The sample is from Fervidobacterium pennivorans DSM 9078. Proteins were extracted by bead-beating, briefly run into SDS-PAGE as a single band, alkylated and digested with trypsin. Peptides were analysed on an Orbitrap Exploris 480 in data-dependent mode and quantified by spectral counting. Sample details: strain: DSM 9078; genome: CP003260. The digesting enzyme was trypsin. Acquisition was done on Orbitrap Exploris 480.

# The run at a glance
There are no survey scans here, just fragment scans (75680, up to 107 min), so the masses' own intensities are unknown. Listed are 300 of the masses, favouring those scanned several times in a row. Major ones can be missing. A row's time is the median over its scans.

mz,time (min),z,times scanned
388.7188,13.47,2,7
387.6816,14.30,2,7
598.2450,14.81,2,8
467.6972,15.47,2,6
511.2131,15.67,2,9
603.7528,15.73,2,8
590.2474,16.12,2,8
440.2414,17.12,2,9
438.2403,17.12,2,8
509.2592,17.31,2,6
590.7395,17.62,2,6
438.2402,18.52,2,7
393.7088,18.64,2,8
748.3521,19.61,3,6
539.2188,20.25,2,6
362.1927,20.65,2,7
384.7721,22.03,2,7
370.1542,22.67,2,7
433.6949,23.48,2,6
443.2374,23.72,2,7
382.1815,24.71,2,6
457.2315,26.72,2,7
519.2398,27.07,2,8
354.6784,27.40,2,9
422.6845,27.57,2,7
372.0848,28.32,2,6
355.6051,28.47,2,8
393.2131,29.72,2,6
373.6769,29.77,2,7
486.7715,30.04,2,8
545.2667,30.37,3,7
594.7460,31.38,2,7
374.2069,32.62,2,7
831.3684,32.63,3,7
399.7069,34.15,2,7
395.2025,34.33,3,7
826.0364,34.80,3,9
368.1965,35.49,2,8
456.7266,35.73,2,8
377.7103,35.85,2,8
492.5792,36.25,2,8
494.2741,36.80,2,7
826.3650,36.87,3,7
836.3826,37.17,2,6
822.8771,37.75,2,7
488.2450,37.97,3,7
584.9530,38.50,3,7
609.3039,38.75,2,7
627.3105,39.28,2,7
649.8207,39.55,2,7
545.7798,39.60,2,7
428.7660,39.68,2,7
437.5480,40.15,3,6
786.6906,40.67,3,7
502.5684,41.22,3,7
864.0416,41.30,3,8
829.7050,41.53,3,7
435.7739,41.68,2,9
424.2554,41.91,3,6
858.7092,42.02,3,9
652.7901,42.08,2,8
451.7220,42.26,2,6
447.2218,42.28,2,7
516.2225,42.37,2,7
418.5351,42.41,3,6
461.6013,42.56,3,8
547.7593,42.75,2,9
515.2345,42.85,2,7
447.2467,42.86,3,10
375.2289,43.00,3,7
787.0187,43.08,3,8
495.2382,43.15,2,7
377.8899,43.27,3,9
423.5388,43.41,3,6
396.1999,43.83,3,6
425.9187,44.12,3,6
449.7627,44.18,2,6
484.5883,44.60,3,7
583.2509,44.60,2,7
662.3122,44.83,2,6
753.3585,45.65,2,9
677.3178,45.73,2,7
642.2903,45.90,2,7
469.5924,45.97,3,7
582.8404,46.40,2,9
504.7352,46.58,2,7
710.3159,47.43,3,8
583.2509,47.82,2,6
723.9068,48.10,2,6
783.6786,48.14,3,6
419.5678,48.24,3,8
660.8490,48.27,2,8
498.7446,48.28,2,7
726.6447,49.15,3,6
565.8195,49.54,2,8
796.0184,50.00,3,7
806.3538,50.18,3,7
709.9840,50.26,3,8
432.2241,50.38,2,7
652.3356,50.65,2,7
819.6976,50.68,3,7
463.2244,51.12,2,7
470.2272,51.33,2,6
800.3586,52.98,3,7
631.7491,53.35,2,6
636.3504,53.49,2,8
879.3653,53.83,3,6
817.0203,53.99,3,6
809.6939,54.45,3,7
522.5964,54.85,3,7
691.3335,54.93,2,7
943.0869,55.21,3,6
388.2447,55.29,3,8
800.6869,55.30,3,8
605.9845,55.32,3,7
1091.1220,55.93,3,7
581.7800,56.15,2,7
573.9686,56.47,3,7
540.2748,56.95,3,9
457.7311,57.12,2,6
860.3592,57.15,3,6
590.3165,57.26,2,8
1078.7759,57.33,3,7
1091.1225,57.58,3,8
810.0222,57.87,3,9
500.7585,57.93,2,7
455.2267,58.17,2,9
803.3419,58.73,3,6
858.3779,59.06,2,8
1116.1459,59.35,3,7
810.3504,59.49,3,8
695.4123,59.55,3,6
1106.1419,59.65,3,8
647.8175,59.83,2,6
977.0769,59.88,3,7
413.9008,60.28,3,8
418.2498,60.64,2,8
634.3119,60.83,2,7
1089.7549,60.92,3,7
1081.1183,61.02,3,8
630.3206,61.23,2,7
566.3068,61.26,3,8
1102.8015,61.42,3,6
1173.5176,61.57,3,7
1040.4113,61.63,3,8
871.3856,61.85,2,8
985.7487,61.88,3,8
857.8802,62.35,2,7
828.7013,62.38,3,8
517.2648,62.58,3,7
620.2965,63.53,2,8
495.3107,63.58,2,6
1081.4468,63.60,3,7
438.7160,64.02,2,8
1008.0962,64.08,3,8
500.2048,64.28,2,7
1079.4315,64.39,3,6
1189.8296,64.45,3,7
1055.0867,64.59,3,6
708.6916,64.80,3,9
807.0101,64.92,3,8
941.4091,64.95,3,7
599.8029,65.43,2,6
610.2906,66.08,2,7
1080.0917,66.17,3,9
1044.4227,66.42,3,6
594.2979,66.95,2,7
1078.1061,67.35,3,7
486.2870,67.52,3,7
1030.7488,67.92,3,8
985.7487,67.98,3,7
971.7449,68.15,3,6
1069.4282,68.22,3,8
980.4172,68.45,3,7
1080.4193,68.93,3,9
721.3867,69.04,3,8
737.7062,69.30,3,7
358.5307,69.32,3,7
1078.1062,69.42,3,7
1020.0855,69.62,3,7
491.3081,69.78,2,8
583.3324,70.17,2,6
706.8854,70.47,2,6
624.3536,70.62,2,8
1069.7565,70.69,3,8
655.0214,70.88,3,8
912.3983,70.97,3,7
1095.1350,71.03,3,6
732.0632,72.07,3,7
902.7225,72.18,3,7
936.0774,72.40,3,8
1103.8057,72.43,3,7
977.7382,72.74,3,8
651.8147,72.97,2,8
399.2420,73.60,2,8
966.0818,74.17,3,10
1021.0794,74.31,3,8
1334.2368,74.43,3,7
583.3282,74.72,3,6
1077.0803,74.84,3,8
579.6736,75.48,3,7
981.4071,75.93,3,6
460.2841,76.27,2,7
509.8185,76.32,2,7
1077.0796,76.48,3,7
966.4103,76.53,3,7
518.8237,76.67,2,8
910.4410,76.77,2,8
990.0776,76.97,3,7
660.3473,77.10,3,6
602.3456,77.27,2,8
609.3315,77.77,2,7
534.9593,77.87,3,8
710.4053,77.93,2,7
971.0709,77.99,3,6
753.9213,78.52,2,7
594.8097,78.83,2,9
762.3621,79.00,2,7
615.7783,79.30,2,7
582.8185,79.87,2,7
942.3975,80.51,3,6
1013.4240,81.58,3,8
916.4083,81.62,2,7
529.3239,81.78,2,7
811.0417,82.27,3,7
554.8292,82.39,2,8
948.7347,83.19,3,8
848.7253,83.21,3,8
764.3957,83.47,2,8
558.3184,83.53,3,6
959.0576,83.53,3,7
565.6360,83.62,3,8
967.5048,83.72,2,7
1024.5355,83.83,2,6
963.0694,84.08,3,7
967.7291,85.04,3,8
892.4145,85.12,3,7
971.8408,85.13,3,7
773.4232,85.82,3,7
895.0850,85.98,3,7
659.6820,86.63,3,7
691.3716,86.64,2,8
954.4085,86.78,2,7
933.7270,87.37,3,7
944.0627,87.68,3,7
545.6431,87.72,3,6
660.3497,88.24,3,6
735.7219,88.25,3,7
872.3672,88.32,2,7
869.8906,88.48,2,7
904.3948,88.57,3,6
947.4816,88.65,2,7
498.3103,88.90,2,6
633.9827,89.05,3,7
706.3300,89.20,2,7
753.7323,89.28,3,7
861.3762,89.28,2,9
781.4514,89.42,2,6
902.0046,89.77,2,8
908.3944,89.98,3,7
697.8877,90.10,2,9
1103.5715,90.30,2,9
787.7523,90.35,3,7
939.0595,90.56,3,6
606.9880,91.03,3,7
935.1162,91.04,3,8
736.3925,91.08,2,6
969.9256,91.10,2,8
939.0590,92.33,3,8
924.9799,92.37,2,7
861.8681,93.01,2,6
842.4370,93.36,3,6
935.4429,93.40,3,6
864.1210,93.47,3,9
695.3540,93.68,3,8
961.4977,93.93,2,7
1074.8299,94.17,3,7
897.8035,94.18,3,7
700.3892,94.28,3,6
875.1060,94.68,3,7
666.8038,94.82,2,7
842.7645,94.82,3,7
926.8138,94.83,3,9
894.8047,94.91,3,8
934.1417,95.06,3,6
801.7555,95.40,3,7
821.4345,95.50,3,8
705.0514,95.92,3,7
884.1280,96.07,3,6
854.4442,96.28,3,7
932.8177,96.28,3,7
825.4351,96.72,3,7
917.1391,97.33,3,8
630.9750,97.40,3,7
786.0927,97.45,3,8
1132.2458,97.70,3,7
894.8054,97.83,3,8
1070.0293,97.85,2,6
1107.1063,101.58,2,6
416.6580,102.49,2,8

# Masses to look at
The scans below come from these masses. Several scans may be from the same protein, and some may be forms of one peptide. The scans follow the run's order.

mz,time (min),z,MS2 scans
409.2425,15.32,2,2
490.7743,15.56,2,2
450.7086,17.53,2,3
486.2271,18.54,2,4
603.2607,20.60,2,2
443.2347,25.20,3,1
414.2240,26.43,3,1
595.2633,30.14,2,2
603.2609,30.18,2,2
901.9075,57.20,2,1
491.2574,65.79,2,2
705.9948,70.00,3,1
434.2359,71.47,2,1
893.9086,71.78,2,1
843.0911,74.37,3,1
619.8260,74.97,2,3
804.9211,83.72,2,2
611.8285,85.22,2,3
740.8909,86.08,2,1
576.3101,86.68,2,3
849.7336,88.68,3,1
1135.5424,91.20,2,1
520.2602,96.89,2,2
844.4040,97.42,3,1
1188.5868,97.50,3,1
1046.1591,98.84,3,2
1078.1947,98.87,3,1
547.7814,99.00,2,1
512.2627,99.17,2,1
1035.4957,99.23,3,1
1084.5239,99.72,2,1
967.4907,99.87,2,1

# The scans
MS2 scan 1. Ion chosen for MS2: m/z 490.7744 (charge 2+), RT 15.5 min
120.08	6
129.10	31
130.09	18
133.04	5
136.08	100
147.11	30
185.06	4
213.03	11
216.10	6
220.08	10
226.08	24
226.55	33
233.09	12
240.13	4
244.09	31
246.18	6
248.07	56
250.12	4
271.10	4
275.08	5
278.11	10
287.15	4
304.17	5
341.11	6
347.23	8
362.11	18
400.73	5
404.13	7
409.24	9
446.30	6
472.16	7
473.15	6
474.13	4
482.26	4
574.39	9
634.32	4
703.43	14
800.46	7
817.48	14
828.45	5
Peak assignments:
y1+ 147.11
y2+ 246.18
y3+ 347.23
y4+ 446.30
y5+ 574.39
y6+ 703.43
y7+ 817.48
y7++ 409.24
b2+ 278.11
b5+ 634.32
y1-H2O+ 129.10
y1-NH3+ 130.09
y7-NH3+ 800.46
y7-NH3++ 400.73
a2+ 250.12
prec-NH3++ 482.26
int. NE-CO 216.10
int. NE-H2O 226.08
int. NE 244.09
imm. Y 136.08
Suggested sequence: YNEKVTVK (99%)

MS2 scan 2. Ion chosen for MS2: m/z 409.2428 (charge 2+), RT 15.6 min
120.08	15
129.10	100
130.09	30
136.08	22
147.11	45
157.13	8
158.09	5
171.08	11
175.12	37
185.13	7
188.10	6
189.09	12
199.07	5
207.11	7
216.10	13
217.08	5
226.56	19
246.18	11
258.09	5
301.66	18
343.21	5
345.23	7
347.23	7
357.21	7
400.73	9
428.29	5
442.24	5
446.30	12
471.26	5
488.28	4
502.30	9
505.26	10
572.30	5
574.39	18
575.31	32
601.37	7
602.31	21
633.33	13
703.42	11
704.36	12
Relative to scan 1, this peptide measures about 163.06 Da lighter. Shared peaks include that scan's y1+, y2+, y3+, y4+, y5+ and y6+. Moved by the same mass: that scan's b5+ to 471.26 (b4+ here).
Peak assignments:
y1+ 147.11
y2+ 246.18
y3+ 347.23
y4+ 446.30
y5+ 574.39
y6+ 703.42
b4+ 471.26
b5+ 572.30
y1-H2O+ 129.10
y1-NH3+ 130.09
y4-H2O+ 428.29
y6-H2O++ 343.21
a2+ 216.10
prec-NH3++ 400.73
int. EKV 357.21
Suggested sequence: NEKVTVK (99%)

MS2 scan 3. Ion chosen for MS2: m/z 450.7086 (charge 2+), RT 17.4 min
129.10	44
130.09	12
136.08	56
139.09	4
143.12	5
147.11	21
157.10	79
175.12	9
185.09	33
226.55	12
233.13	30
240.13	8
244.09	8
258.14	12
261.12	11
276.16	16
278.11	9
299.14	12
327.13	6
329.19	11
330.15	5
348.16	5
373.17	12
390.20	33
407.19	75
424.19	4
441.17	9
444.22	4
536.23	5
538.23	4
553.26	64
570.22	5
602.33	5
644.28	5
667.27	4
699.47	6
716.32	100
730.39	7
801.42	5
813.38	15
Peak assignments:
y1+ 147.11
y2+ 276.16
y3+ 390.20
y4+ 553.26
y5+ 716.32
y6+ 813.38
y6++ 407.19
b2+ 185.09
b3+ 348.16
y1-H2O+ 129.10
y1-NH3+ 130.09
y2-H2O+ 258.14
y3-NH3+ 373.17
y4-NH3+ 536.23
b3-H2O+ 330.15
a2+ 157.10
int. PY-CO 233.13
int. NE 244.09
int. PY 261.12
int. YN 278.11
int. YY-CO 299.14
int. YY 327.13
int. PYY 424.19
int. YYN 441.17
int. PYYN 538.23
int. YYNE 570.22
int. PYYNE 667.27
imm. Y 136.08
Suggested sequence: SPYYNEK (99%)

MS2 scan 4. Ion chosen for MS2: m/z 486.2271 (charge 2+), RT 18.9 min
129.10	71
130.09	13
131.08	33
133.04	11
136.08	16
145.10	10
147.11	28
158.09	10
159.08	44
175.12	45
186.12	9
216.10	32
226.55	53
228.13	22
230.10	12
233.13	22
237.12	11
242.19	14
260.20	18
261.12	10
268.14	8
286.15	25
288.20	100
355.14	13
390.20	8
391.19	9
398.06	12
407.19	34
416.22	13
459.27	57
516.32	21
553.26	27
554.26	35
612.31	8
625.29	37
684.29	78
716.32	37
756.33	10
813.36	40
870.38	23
Against scan 3, this peptide measures about 71.04 Da heavier. The peaks in common include scan 3's y1+, y3+, y4+, y5+ and y6++.
Peak assignments:
y1+ 147.11
y3+ 390.20
y4+ 553.26
y5+ 716.32
y6++ 407.19
b2+ 159.08
y1-H2O+ 129.10
y1-NH3+ 130.09
a2+ 131.08
a3+ 228.13
imm. Y 136.08
Suggested sequence: ASPYYNEK (99%)

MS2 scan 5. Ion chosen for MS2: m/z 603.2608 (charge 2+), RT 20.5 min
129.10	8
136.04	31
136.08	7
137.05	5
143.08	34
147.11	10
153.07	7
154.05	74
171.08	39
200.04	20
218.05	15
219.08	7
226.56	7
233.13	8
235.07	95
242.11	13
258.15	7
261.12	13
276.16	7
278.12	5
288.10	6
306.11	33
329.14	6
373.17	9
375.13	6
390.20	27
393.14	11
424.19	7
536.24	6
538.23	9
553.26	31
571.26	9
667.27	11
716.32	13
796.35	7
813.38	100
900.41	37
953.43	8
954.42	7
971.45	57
Against scan 4, this peptide measures about 234.07 Da heavier. Shared peaks include that scan's y1+, y3+, y4+ and y5+. Moved by the same mass: that scan's b2+ to 393.14 (b4+ here).
Peak assignments:
y1+ 147.11
y2+ 276.16
y3+ 390.20
y4+ 553.26
y5+ 716.32
y6+ 813.38
y7+ 900.41
y8+ 971.45
b2+ 235.07
b3+ 306.11
b4+ 393.14
y1-H2O+ 129.10
y2-H2O+ 258.15
y3-NH3+ 373.17
y4-NH3+ 536.24
y6-NH3+ 796.35
y8-H2O+ 953.43
y8-NH3+ 954.42
b2-CH4SO+ 171.08
b3-CH4SO+ 242.11
b3-H2O+ 288.10
b4-CH4SO+ 329.14
b4-H2O+ 375.13
a3+ 278.12
prec-CH4SO++ 571.26
int. M(ox)A 219.08
int. PY-CO 233.13
int. PY 261.12
int. PYY 424.19
int. PYYN 538.23
int. PYYNE 667.27
imm. Y 136.08
Suggested sequence: SM(ox)ASPYYNEK (99%)

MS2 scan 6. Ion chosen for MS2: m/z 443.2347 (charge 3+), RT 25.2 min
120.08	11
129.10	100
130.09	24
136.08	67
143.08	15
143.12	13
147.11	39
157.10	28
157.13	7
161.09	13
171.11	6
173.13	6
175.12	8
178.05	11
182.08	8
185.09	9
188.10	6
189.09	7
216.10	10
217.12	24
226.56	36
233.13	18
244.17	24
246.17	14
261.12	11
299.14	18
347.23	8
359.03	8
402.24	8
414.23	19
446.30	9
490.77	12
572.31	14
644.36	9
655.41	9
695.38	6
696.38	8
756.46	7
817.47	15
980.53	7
Compared with scan 1, the neutral mass is about 347.15 Da heavier. The peaks in common include that scan's y1+, y3+, y4+ and y7+.
Peak assignments:
y1+ 147.11
y3+ 347.23
y4+ 446.30
y7+ 817.47
y8+ 980.53
y8++ 490.77
y9++ 572.31
b2+ 185.09
y1-H2O+ 129.10
y1-NH3+ 130.09
a2+ 157.10
imm. Y 136.08
Suggested sequence: SPYYNEKVTVK (99%)

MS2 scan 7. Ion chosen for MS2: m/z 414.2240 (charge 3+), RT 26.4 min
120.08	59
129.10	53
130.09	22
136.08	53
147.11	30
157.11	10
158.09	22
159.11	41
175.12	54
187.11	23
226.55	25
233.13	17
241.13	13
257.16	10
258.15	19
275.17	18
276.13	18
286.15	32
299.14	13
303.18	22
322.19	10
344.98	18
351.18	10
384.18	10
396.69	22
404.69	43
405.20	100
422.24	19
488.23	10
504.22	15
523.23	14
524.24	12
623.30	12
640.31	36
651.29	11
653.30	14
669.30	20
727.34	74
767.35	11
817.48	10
Peak assignments:
y1+ 147.11
y7+ 817.48
y1-H2O+ 129.10
y1-NH3+ 130.09
a2+ 233.13
imm. Y 136.08
Suggested sequence: PYYNEKVTVK (50%)

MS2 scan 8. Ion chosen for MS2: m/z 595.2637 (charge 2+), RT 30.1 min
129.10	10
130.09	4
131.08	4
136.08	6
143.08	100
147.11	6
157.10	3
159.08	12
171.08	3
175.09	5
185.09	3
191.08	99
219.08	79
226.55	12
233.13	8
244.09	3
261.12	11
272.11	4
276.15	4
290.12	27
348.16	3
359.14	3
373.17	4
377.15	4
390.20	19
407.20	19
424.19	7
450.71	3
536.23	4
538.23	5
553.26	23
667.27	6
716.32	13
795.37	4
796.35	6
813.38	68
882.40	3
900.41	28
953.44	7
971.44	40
Compared with scan 5, the neutral mass is about 15.99 Da lighter. Recurring here: that scan's y1+, y2+, y3+, y4+, y5+, y6+, y7+ and y8+. Shifted by that mass: scan 5's b2+ to 219.08, b3+ to 290.12, b4+ to 377.15.
Peak assignments:
y1+ 147.11
y2+ 276.15
y3+ 390.20
y4+ 553.26
y5+ 716.32
y6+ 813.38
y6++ 407.20
y7+ 900.41
y7++ 450.71
y8+ 971.44
b2+ 219.08
b3+ 290.12
b4+ 377.15
y1-H2O+ 129.10
y1-NH3+ 130.09
y3-NH3+ 373.17
y4-NH3+ 536.23
y6-H2O+ 795.37
y6-NH3+ 796.35
y7-H2O+ 882.40
y8-H2O+ 953.44
b3-H2O+ 272.11
b4-H2O+ 359.14
a2+ 191.08
int. AS-CO 131.08
int. SP-CO 157.10
int. AS 159.08
int. SP 185.09
int. PY-CO 233.13
int. NE 244.09
int. PY 261.12
int. SPY 348.16
int. PYY 424.19
int. PYYN 538.23
int. PYYNE 667.27
imm. Y 136.08
Suggested sequence: SMASPYYNEK (99%)

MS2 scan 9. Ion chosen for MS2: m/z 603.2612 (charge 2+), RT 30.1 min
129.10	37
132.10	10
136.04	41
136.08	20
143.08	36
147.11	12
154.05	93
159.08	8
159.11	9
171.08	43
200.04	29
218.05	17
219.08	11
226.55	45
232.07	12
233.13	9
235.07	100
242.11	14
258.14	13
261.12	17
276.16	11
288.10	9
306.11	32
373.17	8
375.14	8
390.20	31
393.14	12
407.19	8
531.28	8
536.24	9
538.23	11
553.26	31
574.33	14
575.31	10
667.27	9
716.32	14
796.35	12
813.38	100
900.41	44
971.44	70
Same precursor as scan 5, but 10 min later. Recurring here: scan 5's y1+, y2+, y3+, y4+, y5+, y6+, y7+ and y8+.
Peak assignments:
y1+ 147.11
y2+ 276.16
y3+ 390.20
y4+ 553.26
y5+ 716.32
y6+ 813.38
y6++ 407.19
y7+ 900.41
y8+ 971.44
b2+ 235.07
b3+ 306.11
b4+ 393.14
y1-H2O+ 129.10
y2-H2O+ 258.14
y3-NH3+ 373.17
y4-NH3+ 536.24
y6-NH3+ 796.35
b2-CH4SO+ 171.08
b3-CH4SO+ 242.11
b3-H2O+ 288.10
b4-H2O+ 375.14
int. AS 159.08
int. M(ox)A 219.08
int. PY-CO 233.13
int. PY 261.12
int. PYYN 538.23
int. PYYNE 667.27
imm. Y 136.08
Suggested sequence: SM(ox)ASPYYNEK (99%)

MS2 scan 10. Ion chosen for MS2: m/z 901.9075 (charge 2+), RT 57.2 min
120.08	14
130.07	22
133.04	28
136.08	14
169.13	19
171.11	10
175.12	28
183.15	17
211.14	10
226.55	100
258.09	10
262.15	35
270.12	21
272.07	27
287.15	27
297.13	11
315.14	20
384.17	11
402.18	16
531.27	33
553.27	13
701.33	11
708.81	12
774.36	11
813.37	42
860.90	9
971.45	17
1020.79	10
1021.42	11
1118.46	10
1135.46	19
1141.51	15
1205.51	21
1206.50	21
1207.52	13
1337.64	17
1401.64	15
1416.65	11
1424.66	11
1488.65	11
Against scan 9, this peptide measures about 597.29 Da heavier. Shared peaks include that scan's y4+, y6+ and y8+.
Peak assignments:
y4+ 553.27
y6+ 813.37
y8+ 971.45
y10+ 1205.51
y12+ 1401.64
y12++ 701.33
y13+ 1488.65
b2+ 315.14
b3+ 402.18
y10-CH4SO+ 1141.51
y12-CH4SO+ 1337.64
b2-H2O+ 297.13
b3-H2O+ 384.17
a2+ 287.15
imm. Y 136.08
Suggested sequence: QWSPVSM(ox)ASPYYNEK (90%)

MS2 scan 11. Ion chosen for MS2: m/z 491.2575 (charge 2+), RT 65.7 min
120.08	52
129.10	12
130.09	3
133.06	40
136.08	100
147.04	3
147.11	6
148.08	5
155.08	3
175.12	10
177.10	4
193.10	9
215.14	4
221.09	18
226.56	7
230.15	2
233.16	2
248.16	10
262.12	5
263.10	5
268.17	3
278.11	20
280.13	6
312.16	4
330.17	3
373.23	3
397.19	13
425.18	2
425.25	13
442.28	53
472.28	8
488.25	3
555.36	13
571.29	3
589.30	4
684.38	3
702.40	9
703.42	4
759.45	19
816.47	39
Peak assignments:
y1+ 133.06
y2+ 280.13
b3+ 373.23
b4+ 488.25
b5+ 589.30
y2-H2O+ 262.12
y2-NH3+ 263.10
b5-H2O+ 571.29
b6-H2O+ 684.38
int. IDT-H2O 312.16
int. IDT 330.17
imm. F 120.08
Suggested sequence: KMIDTLFN (99%)

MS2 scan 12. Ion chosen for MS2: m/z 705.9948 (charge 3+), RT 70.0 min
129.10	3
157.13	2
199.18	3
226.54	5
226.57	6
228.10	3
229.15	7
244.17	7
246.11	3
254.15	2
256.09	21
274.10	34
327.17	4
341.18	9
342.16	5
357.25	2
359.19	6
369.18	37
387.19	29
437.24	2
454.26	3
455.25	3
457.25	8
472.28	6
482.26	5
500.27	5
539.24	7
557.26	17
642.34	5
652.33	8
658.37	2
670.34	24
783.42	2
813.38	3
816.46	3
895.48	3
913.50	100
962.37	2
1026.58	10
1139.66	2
Peak assignments:
y6+ 813.38
y1-H2O+ 129.10
a2+ 157.13
Suggested sequence: AIEQWSPVSM(ox)ASPYYNEK (40%) / AIEQW(ox)SPVSMASPYYNEK (5%)

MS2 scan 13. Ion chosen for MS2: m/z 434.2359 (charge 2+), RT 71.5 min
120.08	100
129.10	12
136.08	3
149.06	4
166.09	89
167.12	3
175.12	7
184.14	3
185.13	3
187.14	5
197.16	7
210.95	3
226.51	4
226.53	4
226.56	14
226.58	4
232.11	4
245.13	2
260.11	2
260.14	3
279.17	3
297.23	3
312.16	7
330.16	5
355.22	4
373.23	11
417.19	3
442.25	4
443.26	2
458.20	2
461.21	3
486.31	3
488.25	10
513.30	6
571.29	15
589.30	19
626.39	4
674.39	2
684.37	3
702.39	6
Relative to scan 11, this peptide measures about 114.04 Da lighter. Recurring here: scan 11's b3+, b4+ and b5+. Moved by the same mass: scan 11's y2+ to 166.09 (y1+ here).
Peak assignments:
y1+ 166.09
y2+ 279.17
b2+ 260.14
b3+ 373.23
b4+ 488.25
b5+ 589.30
b6+ 702.39
b3-H2O+ 355.22
b5-H2O+ 571.29
b6-H2O+ 684.37
a6+ 674.39
int. MI 245.13
int. IDT-H2O 312.16
int. IDT 330.16
int. MIDT 461.21
imm. F 120.08
Suggested sequence: KMIDTLF (98%)

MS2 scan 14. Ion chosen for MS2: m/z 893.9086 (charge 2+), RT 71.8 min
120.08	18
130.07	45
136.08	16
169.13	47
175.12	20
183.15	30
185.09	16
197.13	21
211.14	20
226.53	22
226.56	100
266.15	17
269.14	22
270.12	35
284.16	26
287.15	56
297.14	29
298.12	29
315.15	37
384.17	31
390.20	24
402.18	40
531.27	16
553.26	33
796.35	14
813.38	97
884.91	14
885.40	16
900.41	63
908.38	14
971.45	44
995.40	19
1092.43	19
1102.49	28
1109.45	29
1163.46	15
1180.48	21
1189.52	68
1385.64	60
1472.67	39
Relative to scan 10, this peptide measures about 16.00 Da lighter. Recurring here: scan 10's b2+, b3+, y4+, y6+ and y8+. Shifted by that mass: scan 10's y10+ to 1189.52, y12+ to 1385.64, y13+ to 1472.67.
Peak assignments:
y3+ 390.20
y4+ 553.26
y6+ 813.38
y7+ 900.41
y8+ 971.45
y9+ 1102.49
y10+ 1189.52
y12+ 1385.64
y13+ 1472.67
b2+ 315.15
b3+ 402.18
y6-NH3+ 796.35
b2-H2O+ 297.14
b2-NH3+ 298.12
b3-H2O+ 384.17
a2+ 287.15
prec-H2O++ 884.91
prec-NH3++ 885.40
int. PV-CO 169.13
int. SP 185.09
int. PV 197.13
int. SPV-H2O 266.15
int. SPV 284.16
imm. Y 136.08
Suggested sequence: QWSPVSMASPYYNEK (99%)

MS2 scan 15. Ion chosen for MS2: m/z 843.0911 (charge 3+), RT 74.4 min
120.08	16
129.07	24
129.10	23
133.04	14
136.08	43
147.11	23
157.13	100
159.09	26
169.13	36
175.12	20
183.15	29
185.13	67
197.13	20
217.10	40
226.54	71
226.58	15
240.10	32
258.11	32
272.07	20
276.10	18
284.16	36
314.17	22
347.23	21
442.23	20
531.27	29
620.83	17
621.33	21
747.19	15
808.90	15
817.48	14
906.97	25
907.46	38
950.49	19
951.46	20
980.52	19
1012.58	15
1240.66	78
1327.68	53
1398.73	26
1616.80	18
Compared with scan 6, the neutral mass is about 1199.57 Da heavier. Shared peaks include scan 6's y1+, y3+, y7+ and y8+.
Peak assignments:
y1+ 147.11
y3+ 347.23
y7+ 817.48
y8+ 980.52
y10+ 1240.66
y10++ 620.83
y11+ 1327.68
y12+ 1398.73
y14+ 1616.80
y14++ 808.90
y16++ 906.97
y17++ 950.49
b2+ 185.13
b3+ 314.17
b4+ 442.23
y1-H2O+ 129.10
a2+ 157.13
int. PV-CO 169.13
int. PV 197.13
int. EQ-H2O 240.10
int. EQ 258.11
int. SPV 284.16
imm. Y 136.08
imm. W 159.09
y10++ M+1 621.33
Suggested sequence: AIEQWSPVSMASPYYNEKVTVK (99%)

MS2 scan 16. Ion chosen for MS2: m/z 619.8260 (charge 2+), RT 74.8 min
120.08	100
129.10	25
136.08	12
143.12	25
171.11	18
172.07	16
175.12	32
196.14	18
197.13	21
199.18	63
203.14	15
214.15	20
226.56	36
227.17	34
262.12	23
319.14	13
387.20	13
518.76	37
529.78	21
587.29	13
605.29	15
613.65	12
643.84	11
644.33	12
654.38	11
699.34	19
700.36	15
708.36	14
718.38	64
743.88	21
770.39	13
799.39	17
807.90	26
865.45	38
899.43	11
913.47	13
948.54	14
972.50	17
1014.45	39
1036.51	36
Peak assignments:
y2+ 203.14
b5+ 605.29
b6+ 718.38
b7+ 865.45
b9+ 1036.51
b9++ 518.76
b5-H2O+ 587.29
b6-CH4SO+ 654.38
b6-H2O+ 700.36
int. FNG 319.14
imm. F 120.08
Suggested sequence: KM(ox)IDTLFNGLA (80%)

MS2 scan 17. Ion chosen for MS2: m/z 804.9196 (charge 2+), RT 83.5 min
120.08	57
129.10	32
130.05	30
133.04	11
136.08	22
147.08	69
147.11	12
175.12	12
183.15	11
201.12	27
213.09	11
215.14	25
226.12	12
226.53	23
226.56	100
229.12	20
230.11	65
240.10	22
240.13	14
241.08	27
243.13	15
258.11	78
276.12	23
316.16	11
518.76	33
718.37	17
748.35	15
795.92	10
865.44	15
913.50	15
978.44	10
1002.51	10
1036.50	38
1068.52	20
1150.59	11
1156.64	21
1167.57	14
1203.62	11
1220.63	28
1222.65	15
Peak assignments:
y1+ 147.08
y2+ 276.12
b6+ 718.37
b7+ 865.44
b9+ 1036.50
b9++ 518.76
b11+ 1220.63
y1-NH3+ 130.05
y2-H2O+ 258.11
int. ID-CO 201.12
int. TL 215.14
int. ID 229.12
int. IE 243.13
imm. F 120.08
Suggested sequence: KM(ox)IDTLFNGLAIEQ (80%)

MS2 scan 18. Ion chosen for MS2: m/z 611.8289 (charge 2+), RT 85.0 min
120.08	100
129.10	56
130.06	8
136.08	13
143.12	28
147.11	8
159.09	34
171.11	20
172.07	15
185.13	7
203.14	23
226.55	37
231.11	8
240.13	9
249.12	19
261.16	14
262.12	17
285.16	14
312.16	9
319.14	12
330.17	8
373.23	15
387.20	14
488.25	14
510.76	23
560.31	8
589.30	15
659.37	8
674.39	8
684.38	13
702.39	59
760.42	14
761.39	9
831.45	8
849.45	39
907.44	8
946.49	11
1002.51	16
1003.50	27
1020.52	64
Against scan 11, the neutral mass is about 241.14 Da heavier. The peaks in common include that scan's b3+, b4+ and b5+.
Peak assignments:
y2+ 203.14
b3+ 373.23
b4+ 488.25
b5+ 589.30
b6+ 702.39
b7+ 849.45
b9+ 1020.52
b9++ 510.76
y2-H2O+ 185.13
y9-NH3+ 946.49
b6-H2O+ 684.38
b7-H2O+ 831.45
b9-H2O+ 1002.51
b9-NH3+ 1003.50
a6+ 674.39
int. GL-CO 143.12
int. GL 171.11
int. NG 172.07
int. FN 262.12
int. NGL 285.16
int. IDT-H2O 312.16
int. FNG 319.14
int. IDT 330.17
imm. F 120.08
Suggested sequence: KMIDTLFNGLA (99%)

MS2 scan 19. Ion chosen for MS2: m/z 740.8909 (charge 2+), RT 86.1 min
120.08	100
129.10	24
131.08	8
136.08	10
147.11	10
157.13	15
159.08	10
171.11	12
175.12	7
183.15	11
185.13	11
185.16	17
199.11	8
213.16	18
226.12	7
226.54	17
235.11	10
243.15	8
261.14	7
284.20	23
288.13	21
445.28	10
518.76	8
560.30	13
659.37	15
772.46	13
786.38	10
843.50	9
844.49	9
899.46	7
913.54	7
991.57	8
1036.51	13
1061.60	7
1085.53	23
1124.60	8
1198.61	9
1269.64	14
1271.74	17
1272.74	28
Peak assignments:
y2+ 261.14
b9+ 1036.51
b9++ 518.76
imm. F 120.08
Suggested sequence: KM(ox)IDTLFNGLAIE (45%)

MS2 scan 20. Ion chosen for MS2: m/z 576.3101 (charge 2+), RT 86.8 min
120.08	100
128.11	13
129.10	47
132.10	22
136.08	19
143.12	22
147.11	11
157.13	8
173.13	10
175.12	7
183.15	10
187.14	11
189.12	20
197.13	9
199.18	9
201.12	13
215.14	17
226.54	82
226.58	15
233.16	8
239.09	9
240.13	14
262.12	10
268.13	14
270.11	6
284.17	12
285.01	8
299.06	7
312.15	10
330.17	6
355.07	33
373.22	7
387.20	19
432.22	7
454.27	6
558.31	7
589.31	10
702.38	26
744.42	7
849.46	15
Relative to scan 18, the neutral mass is about 71.04 Da lighter. Recurring here: that scan's b3+, b5+, b6+ and b7+. Moved by the same mass: scan 18's y2+ to 132.10 (y1+ here).
Peak assignments:
y1+ 132.10
y2+ 189.12
b3+ 373.22
b5+ 589.31
b6+ 702.38
b7+ 849.46
y4-H2O+ 432.22
int. IDT-H2O 312.15
int. IDT 330.17
imm. F 120.08
Suggested sequence: KMIDTLFNGL (99%)

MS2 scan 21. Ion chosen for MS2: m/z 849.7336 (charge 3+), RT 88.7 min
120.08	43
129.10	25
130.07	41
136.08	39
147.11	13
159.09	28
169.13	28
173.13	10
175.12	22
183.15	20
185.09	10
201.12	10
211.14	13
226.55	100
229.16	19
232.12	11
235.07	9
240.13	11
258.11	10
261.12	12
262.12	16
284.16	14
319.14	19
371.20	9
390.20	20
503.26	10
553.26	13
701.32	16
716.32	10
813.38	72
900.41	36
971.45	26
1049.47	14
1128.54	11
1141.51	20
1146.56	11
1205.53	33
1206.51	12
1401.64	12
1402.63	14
Relative to scan 10, the neutral mass is about 744.38 Da heavier. The peaks in common include scan 10's y4+, y6+, y8+, y10+, y12+ and y12++. Shifted by that mass: that scan's b3+ to 1146.56 (b10+ here).
Peak assignments:
y1+ 147.11
y3+ 390.20
y4+ 553.26
y5+ 716.32
y6+ 813.38
y7+ 900.41
y8+ 971.45
y10+ 1205.53
y12+ 1401.64
y12++ 701.32
b2+ 262.12
b3+ 319.14
b5+ 503.26
b10+ 1146.56
y1-H2O+ 129.10
y10-CH4SO+ 1141.51
y18-H2O++ 1049.47
b10-H2O+ 1128.54
int. SP 185.09
int. SM(ox) 235.07
int. PY 261.12
int. SPV 284.16
int. IEQ 371.20
imm. F 120.08
imm. Y 136.08
imm. W 159.09
Suggested sequence: FNGLAIEQWSPVSM(ox)ASPYYNEK (99%)

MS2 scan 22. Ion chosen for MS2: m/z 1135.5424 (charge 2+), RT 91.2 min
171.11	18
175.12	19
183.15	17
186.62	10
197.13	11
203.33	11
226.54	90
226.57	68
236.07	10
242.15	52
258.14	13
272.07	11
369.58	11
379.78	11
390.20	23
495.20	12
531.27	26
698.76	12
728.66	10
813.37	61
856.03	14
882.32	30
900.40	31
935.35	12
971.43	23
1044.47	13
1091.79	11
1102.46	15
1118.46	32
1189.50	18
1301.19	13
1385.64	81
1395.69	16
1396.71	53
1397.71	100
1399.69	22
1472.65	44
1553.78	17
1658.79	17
Against scan 14, the neutral mass is about 483.27 Da heavier. Shared peaks include scan 14's y3+, y6+, y7+, y8+, y10+, y12+ and y13+.
Peak assignments:
y3+ 390.20
y6+ 813.37
y7+ 900.40
y8+ 971.43
y9+ 1102.46
y10+ 1189.50
y12+ 1385.64
y13+ 1472.65
b2+ 171.11
b3+ 242.15
y2-H2O+ 258.14
Suggested sequence: GLAIEQWSPVSMASPYYNEK (90%)

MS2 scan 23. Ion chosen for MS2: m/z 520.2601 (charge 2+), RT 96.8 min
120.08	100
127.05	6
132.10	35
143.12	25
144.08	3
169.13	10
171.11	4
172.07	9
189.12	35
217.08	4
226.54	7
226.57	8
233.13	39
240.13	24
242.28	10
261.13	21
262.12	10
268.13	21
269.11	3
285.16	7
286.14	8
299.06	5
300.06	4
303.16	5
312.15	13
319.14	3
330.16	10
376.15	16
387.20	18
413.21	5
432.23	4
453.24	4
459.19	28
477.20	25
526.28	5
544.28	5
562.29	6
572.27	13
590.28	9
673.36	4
Compared with scan 20, the neutral mass is about 112.10 Da lighter. Recurring here: that scan's y1+ and y2+. Shifted by that mass: scan 20's b3+ to 261.13 (b2+ here), b5+ to 477.20 (b4+ here), b6+ to 590.28 (b5+ here).
Peak assignments:
y1+ 132.10
y2+ 189.12
y3+ 303.16
b2+ 261.13
b3+ 376.15
b4+ 477.20
b5+ 590.28
y2-H2O+ 171.11
y3-H2O+ 285.16
y3-NH3+ 286.14
b3-CH4SO+ 312.15
b4-CH4SO+ 413.21
b4-H2O+ 459.19
b5-CH4SO+ 526.28
b5-H2O+ 572.27
b6-CH4SO+ 673.36
a2+ 233.13
a5+ 562.29
int. NG-CO 144.08
int. NG 172.07
int. DT 217.08
int. FN 262.12
int. FNG 319.14
int. IDT 330.16
imm. F 120.08
Suggested sequence: M(ox)IDTLFNGL (99%)

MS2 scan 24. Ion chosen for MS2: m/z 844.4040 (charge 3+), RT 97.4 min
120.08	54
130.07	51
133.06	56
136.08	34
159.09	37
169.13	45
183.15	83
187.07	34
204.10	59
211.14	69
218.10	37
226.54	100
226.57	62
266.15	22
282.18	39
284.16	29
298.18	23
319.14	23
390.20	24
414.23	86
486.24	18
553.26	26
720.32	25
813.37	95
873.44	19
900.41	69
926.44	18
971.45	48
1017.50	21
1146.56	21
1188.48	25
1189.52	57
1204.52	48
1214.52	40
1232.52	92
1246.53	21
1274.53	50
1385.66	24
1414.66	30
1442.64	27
Relative to scan 21, this peptide measures about 15.99 Da lighter. Shared peaks include that scan's b3+, b10+, y3+, y4+, y6+, y7+ and y8+. Shifted by that mass: scan 21's y10+ to 1189.52.
Peak assignments:
y3+ 390.20
y4+ 553.26
y6+ 813.37
y7+ 900.41
y8+ 971.45
y10+ 1189.52
b3+ 319.14
b8+ 873.44
b10+ 1146.56
b5-NH3+ 486.24
int. SPV-H2O 266.15
int. SPV 284.16
imm. F 120.08
imm. Y 136.08
imm. W 159.09
Suggested sequence: FNGLAIEQWSPVSMASPYYNEK (90%)

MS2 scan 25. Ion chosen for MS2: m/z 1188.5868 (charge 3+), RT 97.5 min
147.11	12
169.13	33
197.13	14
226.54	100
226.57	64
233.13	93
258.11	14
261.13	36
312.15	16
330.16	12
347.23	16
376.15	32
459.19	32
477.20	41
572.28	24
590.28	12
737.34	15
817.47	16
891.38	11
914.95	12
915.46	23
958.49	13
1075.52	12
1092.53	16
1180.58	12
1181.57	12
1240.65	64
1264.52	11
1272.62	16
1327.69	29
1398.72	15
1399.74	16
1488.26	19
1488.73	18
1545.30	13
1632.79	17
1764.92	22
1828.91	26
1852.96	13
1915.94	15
Relative to scan 23, the neutral mass is about 2524.23 Da heavier. Shared peaks include scan 23's b2+, b3+, b4+ and b5+.
Peak assignments:
y1+ 147.11
y3+ 347.23
y7+ 817.47
y10+ 1240.65
y11+ 1327.69
y12+ 1398.72
y14+ 1632.79
y16+ 1828.91
y16++ 914.95
y17+ 1915.94
y17++ 958.49
b2+ 261.13
b3+ 376.15
b4+ 477.20
b5+ 590.28
b6+ 737.34
b10+ 1092.53
b2-CH4SO+ 197.13
b3-CH4SO+ 312.15
b4-H2O+ 459.19
b5-H2O+ 572.28
b8-NH3+ 891.38
b10-NH3+ 1075.52
a2+ 233.13
int. EQ 258.11
int. IDT 330.16
y16++ M+1 915.46
Suggested sequence: M(ox)IDTLFNGLAIEQWSPVSM(ox)ASPYYNEKVTVK (99%)

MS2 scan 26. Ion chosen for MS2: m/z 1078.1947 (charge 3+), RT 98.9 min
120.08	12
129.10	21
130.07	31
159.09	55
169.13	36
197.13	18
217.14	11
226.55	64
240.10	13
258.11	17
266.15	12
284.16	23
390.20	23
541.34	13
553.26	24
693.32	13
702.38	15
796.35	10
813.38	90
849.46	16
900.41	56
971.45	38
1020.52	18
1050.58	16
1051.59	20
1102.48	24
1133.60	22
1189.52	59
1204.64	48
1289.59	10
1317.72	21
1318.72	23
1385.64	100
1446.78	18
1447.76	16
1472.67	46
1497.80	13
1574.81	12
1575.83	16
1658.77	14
Compared with scan 24, this peptide measures about 701.37 Da heavier. The peaks in common include scan 24's y3+, y4+, y6+, y7+, y8+ and y10+. Moved by the same mass: scan 24's b3+ to 1020.52 (b9+ here), b8+ to 1574.81 (b14+ here).
Peak assignments:
y3+ 390.20
y4+ 553.26
y6+ 813.38
y7+ 900.41
y8+ 971.45
y9+ 1102.48
y10+ 1189.52
y12+ 1385.64
y12++ 693.32
y13+ 1472.67
y14+ 1658.77
b6+ 702.38
b7+ 849.46
b9+ 1020.52
b10+ 1133.60
b11+ 1204.64
b12+ 1317.72
b13+ 1446.78
b14+ 1574.81
y1-H2O+ 129.10
y6-NH3+ 796.35
int. PV-CO 169.13
int. PV 197.13
int. EQ-H2O 240.10
int. EQ 258.11
int. SPV-H2O 266.15
int. SPV 284.16
imm. F 120.08
imm. W 159.09
b12+ M+1 1318.72
Suggested sequence: KMIDTLFNGLAIEQWSPVSMASPYYNEK (99%)

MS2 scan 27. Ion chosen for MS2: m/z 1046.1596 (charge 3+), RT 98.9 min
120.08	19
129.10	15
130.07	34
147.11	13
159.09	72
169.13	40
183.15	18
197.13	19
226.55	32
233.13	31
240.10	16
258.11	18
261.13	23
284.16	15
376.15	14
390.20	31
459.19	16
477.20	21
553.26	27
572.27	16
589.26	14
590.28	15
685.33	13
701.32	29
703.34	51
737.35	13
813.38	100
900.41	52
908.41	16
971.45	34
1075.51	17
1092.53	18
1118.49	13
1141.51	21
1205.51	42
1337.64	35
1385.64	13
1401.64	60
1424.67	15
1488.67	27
Against scan 25, the neutral mass is about 427.28 Da lighter. Shared peaks include that scan's b2+, b3+, b4+, b5+, b6+, b10+ and y1+. Shifted by that mass: scan 25's y10+ to 813.38 (y6+ here), y11+ to 900.41 (y7+ here), y12+ to 971.45 (y8+ here), y14+ to 1205.51 (y10+ here), y16+ to 1401.64 (y12+ here).
Peak assignments:
y1+ 147.11
y3+ 390.20
y4+ 553.26
y6+ 813.38
y7+ 900.41
y8+ 971.45
y9+ 1118.49
y10+ 1205.51
y12+ 1401.64
y12++ 701.32
y13+ 1488.67
b2+ 261.13
b3+ 376.15
b4+ 477.20
b5+ 590.28
b6+ 737.35
b8+ 908.41
b10+ 1092.53
y1-H2O+ 129.10
y10-CH4SO+ 1141.51
y12-CH4SO+ 1337.64
y13-CH4SO+ 1424.67
b2-CH4SO+ 197.13
b4-H2O+ 459.19
b5-H2O+ 572.27
b10-NH3+ 1075.51
a2+ 233.13
int. EQ-H2O 240.10
int. EQ 258.11
int. SPV 284.16
int. PVSM(ox)AS 589.26
imm. F 120.08
imm. W 159.09
Suggested sequence: M(ox)IDTLFNGLAIEQWSPVSM(ox)ASPYYNEK (99%)

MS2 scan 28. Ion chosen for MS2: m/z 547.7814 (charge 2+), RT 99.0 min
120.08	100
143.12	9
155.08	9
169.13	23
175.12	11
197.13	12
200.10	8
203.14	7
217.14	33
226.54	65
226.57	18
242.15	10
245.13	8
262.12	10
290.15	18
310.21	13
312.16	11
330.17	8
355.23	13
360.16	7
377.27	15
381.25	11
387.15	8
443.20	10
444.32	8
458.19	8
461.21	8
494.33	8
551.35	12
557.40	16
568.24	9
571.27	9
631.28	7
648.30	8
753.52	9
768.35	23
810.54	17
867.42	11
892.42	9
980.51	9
Compared with scan 18, the neutral mass is about 128.10 Da lighter. The peaks in common include that scan's y2+. Shifted by that mass: scan 18's b3+ to 245.13 (b2+ here), b4+ to 360.16 (b3+ here), b5+ to 461.21 (b4+ here), b9+ to 892.42 (b8+ here).
Peak assignments:
y2+ 203.14
b2+ 245.13
b3+ 360.16
b4+ 461.21
b8+ 892.42
y3-H2O+ 242.15
b4-H2O+ 443.20
a2+ 217.14
int. IDT-H2O 312.16
int. IDT 330.17
imm. F 120.08
Suggested sequence: MIDTLFNGLA (65%)

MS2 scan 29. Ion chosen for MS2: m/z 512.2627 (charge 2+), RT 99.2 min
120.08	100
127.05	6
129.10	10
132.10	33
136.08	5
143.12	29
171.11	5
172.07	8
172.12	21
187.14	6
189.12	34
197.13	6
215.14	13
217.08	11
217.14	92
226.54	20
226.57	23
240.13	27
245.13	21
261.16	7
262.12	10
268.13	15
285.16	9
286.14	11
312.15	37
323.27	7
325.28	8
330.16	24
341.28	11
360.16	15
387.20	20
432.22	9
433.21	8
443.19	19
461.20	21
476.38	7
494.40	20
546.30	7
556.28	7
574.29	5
Compared with scan 23, the neutral mass is about 15.99 Da lighter. Shared peaks include scan 23's y1+ and y2+. Shifted by that mass: scan 23's b2+ to 245.13, b3+ to 360.16, b4+ to 461.20, b5+ to 574.29.
Peak assignments:
y1+ 132.10
y2+ 189.12
b2+ 245.13
b3+ 360.16
b4+ 461.20
b5+ 574.29
y2-H2O+ 171.11
y3-H2O+ 285.16
y3-NH3+ 286.14
y4-H2O+ 432.22
y4-NH3+ 433.21
b4-H2O+ 443.19
b5-H2O+ 556.28
a2+ 217.14
int. NG 172.07
int. TL-CO 187.14
int. TL-H2O 197.13
int. TL 215.14
int. DT 217.08
int. LF 261.16
int. FN 262.12
int. IDT-H2O 312.15
int. IDT 330.16
imm. F 120.08
Suggested sequence: MIDTLFNGL (99%)

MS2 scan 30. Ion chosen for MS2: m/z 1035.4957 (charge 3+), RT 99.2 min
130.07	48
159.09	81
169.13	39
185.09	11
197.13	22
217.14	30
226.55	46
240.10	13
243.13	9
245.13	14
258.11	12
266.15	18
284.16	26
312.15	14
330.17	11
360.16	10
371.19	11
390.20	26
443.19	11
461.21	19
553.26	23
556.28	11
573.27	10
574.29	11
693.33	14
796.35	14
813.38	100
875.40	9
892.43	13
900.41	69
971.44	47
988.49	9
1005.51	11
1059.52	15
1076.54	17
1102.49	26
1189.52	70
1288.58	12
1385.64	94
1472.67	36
Relative to scan 27, the neutral mass is about 31.99 Da lighter. Shared peaks include scan 27's y3+, y4+, y6+, y7+ and y8+.
Peak assignments:
y3+ 390.20
y4+ 553.26
y6+ 813.38
y7+ 900.41
y8+ 971.44
y9+ 1102.49
y10+ 1189.52
y11+ 1288.58
y12+ 1385.64
y12++ 693.33
y13+ 1472.67
b2+ 245.13
b3+ 360.16
b4+ 461.21
b5+ 574.29
b8+ 892.43
b9+ 1005.51
b10+ 1076.54
y6-NH3+ 796.35
b4-H2O+ 443.19
b5-H2O+ 556.28
b8-NH3+ 875.40
b9-NH3+ 988.49
b10-NH3+ 1059.52
a2+ 217.14
int. PV-CO 169.13
int. SP 185.09
int. PV 197.13
int. EQ-H2O 240.10
int. IE 243.13
int. EQ 258.11
int. SPV-H2O 266.15
int. SPV 284.16
int. IDT-H2O 312.15
int. IDT 330.17
int. IEQ 371.19
int. PVSMAS 573.27
imm. W 159.09
Suggested sequence: MIDTLFNGLAIEQWSPVSMASPYYNEK (99%)

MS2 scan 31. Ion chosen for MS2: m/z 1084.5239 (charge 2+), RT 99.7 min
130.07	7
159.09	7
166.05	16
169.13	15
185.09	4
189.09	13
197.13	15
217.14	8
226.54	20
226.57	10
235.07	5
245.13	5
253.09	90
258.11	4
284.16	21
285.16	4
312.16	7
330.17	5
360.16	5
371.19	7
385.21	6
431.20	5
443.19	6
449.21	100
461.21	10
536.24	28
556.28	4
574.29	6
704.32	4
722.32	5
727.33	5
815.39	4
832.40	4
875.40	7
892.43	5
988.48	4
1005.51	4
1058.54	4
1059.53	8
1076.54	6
Relative to scan 30, this peptide measures about 936.43 Da lighter. The peaks in common include that scan's b2+, b3+, b4+, b5+, b8+, b9+ and b10+. Moved by the same mass: that scan's y9+ to 166.05 (y1+ here), y10+ to 253.09 (y2+ here), y12+ to 449.21 (y4+ here), y13+ to 536.24 (y5+ here).
Peak assignments:
y1+ 166.05
y2+ 253.09
y4+ 449.21
y5+ 536.24
y6+ 722.32
b2+ 245.13
b3+ 360.16
b4+ 461.21
b5+ 574.29
b8+ 892.43
b9+ 1005.51
b10+ 1076.54
y2-CH4SO+ 189.09
y2-H2O+ 235.07
y4-CH4SO+ 385.21
y4-H2O+ 431.20
b5-H2O+ 556.28
b8-NH3+ 875.40
b9-NH3+ 988.48
b10-H2O+ 1058.54
a2+ 217.14
int. PV-CO 169.13
int. SP 185.09
int. PV 197.13
int. EQ 258.11
int. SPV 284.16
int. IDT-H2O 312.16
int. IDT 330.17
int. IEQ 371.19
imm. W 159.09
Suggested sequence: MIDTLFNGLAIEQWSPVSM(ox) (99%)

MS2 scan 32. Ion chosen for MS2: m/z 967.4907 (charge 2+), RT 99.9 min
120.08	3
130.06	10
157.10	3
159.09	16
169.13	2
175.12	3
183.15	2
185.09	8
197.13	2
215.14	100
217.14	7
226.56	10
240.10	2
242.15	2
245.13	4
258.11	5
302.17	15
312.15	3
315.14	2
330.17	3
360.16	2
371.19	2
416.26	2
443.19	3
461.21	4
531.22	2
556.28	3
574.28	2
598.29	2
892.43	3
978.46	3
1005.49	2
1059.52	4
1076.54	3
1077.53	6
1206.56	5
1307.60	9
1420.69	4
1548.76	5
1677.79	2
Relative to scan 29, the neutral mass is about 910.46 Da heavier. The peaks in common include that scan's b2+, b3+, b4+ and b5+.
Peak assignments:
y2+ 215.14
y3+ 302.17
b2+ 245.13
b3+ 360.16
b4+ 461.21
b5+ 574.28
b8+ 892.43
b9+ 1005.49
b10+ 1076.54
y2-H2O+ 197.13
y5-H2O+ 598.29
b4-H2O+ 443.19
b5-H2O+ 556.28
b10-NH3+ 1059.52
a2+ 217.14
int. SP-CO 157.10
int. SP 185.09
int. EQ-H2O 240.10
int. GLA 242.15
int. EQ 258.11
int. IDT-H2O 312.15
int. IDT 330.17
int. IEQ 371.19
imm. F 120.08
imm. W 159.09
Suggested sequence: MIDTLFNGLAIEQWSPV (99%)

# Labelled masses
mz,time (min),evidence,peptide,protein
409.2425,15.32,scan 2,NEKVTVK,"ABC-type dipeptide transport system, periplasmic component (H9UEE5)"
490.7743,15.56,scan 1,YNEKVTVK,"ABC-type dipeptide transport system, periplasmic component (H9UEE5)"
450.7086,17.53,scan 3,SPYYNEK,"ABC-type dipeptide transport system, periplasmic component (H9UEE5)"
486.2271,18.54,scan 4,ASPYYNEK,"ABC-type dipeptide transport system, periplasmic component (H9UEE5)"
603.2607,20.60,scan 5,SM(ox)ASPYYNEK,"ABC-type dipeptide transport system, periplasmic component (H9UEE5)"
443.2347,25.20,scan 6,SPYYNEKVTVK,"ABC-type dipeptide transport system, periplasmic component (H9UEE5)"
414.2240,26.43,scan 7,PYYNEKVTVK (only a guess),"ABC-type dipeptide transport system, periplasmic component (H9UEE5), if the peptide is right"
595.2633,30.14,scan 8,SMASPYYNEK,"ABC-type dipeptide transport system, periplasmic component (H9UEE5)"
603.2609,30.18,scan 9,SM(ox)ASPYYNEK,"ABC-type dipeptide transport system, periplasmic component (H9UEE5)"
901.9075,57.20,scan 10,QWSPVSM(ox)ASPYYNEK,"ABC-type dipeptide transport system, periplasmic component (H9UEE5)"
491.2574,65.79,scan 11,KMIDTLFN,"ABC-type dipeptide transport system, periplasmic component (H9UEE5)"
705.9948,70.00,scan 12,AIEQWSPVSM(ox)ASPYYNEK (only a guess),"ABC-type dipeptide transport system, periplasmic component (H9UEE5), if the peptide is right"
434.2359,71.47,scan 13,KMIDTLF,"ABC-type dipeptide transport system, periplasmic component (H9UEE5)"
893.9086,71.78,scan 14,QWSPVSMASPYYNEK,"ABC-type dipeptide transport system, periplasmic component (H9UEE5)"
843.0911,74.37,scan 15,AIEQWSPVSMASPYYNEKVTVK,"ABC-type dipeptide transport system, periplasmic component (H9UEE5)"
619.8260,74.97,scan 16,KM(ox)IDTLFNGLA (uncertain),"ABC-type dipeptide transport system, periplasmic component (H9UEE5), if the peptide is right"
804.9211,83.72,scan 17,KM(ox)IDTLFNGLAIEQ (uncertain),"ABC-type dipeptide transport system, periplasmic component (H9UEE5), if the peptide is right"
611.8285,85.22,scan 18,KMIDTLFNGLA,"ABC-type dipeptide transport system, periplasmic component (H9UEE5)"
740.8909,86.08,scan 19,KM(ox)IDTLFNGLAIE (only a guess),"ABC-type dipeptide transport system, periplasmic component (H9UEE5), if the peptide is right"
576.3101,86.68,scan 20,KMIDTLFNGL,"ABC-type dipeptide transport system, periplasmic component (H9UEE5)"
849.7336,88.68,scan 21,FNGLAIEQWSPVSM(ox)ASPYYNEK,"ABC-type dipeptide transport system, periplasmic component (H9UEE5)"
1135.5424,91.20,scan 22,GLAIEQWSPVSMASPYYNEK,"ABC-type dipeptide transport system, periplasmic component (H9UEE5)"
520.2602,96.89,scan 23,M(ox)IDTLFNGL,"ABC-type dipeptide transport system, periplasmic component (H9UEE5)"
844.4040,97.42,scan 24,FNGLAIEQWSPVSMASPYYNEK,"ABC-type dipeptide transport system, periplasmic component (H9UEE5)"
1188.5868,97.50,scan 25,M(ox)IDTLFNGLAIEQWSPVSM(ox)ASPYYNEKVTVK,"ABC-type dipeptide transport system, periplasmic component (H9UEE5)"
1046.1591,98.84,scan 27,M(ox)IDTLFNGLAIEQWSPVSM(ox)ASPYYNEK,"ABC-type dipeptide transport system, periplasmic component (H9UEE5)"
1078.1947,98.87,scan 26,KMIDTLFNGLAIEQWSPVSMASPYYNEK,"ABC-type dipeptide transport system, periplasmic component (H9UEE5)"
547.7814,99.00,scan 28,MIDTLFNGLA (uncertain),"ABC-type dipeptide transport system, periplasmic component (H9UEE5), if the peptide is right"
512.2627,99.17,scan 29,MIDTLFNGL,"ABC-type dipeptide transport system, periplasmic component (H9UEE5)"
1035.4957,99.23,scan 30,MIDTLFNGLAIEQWSPVSMASPYYNEK,"ABC-type dipeptide transport system, periplasmic component (H9UEE5)"
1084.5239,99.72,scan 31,MIDTLFNGLAIEQWSPVSM(ox),"ABC-type dipeptide transport system, periplasmic component (H9UEE5)"
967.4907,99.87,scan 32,MIDTLFNGLAIEQWSPV,"ABC-type dipeptide transport system, periplasmic component (H9UEE5)"

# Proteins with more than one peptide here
- Scans 1, 2, 3, 4, 5, 6, 8, 9, 10, 11, 13, 14, 15, 18, 20, 21, 22, 23, 24, 25, 26, 27, 29, 30, 31 and 32: 20 peptides of ABC-type dipeptide transport system, periplasmic component (Ferpe_1837, H9UEE5). These scans cover residues 338-369 of its 577 residues. Scans 7, 12, 16, 17, 19 and 28 may belong here too.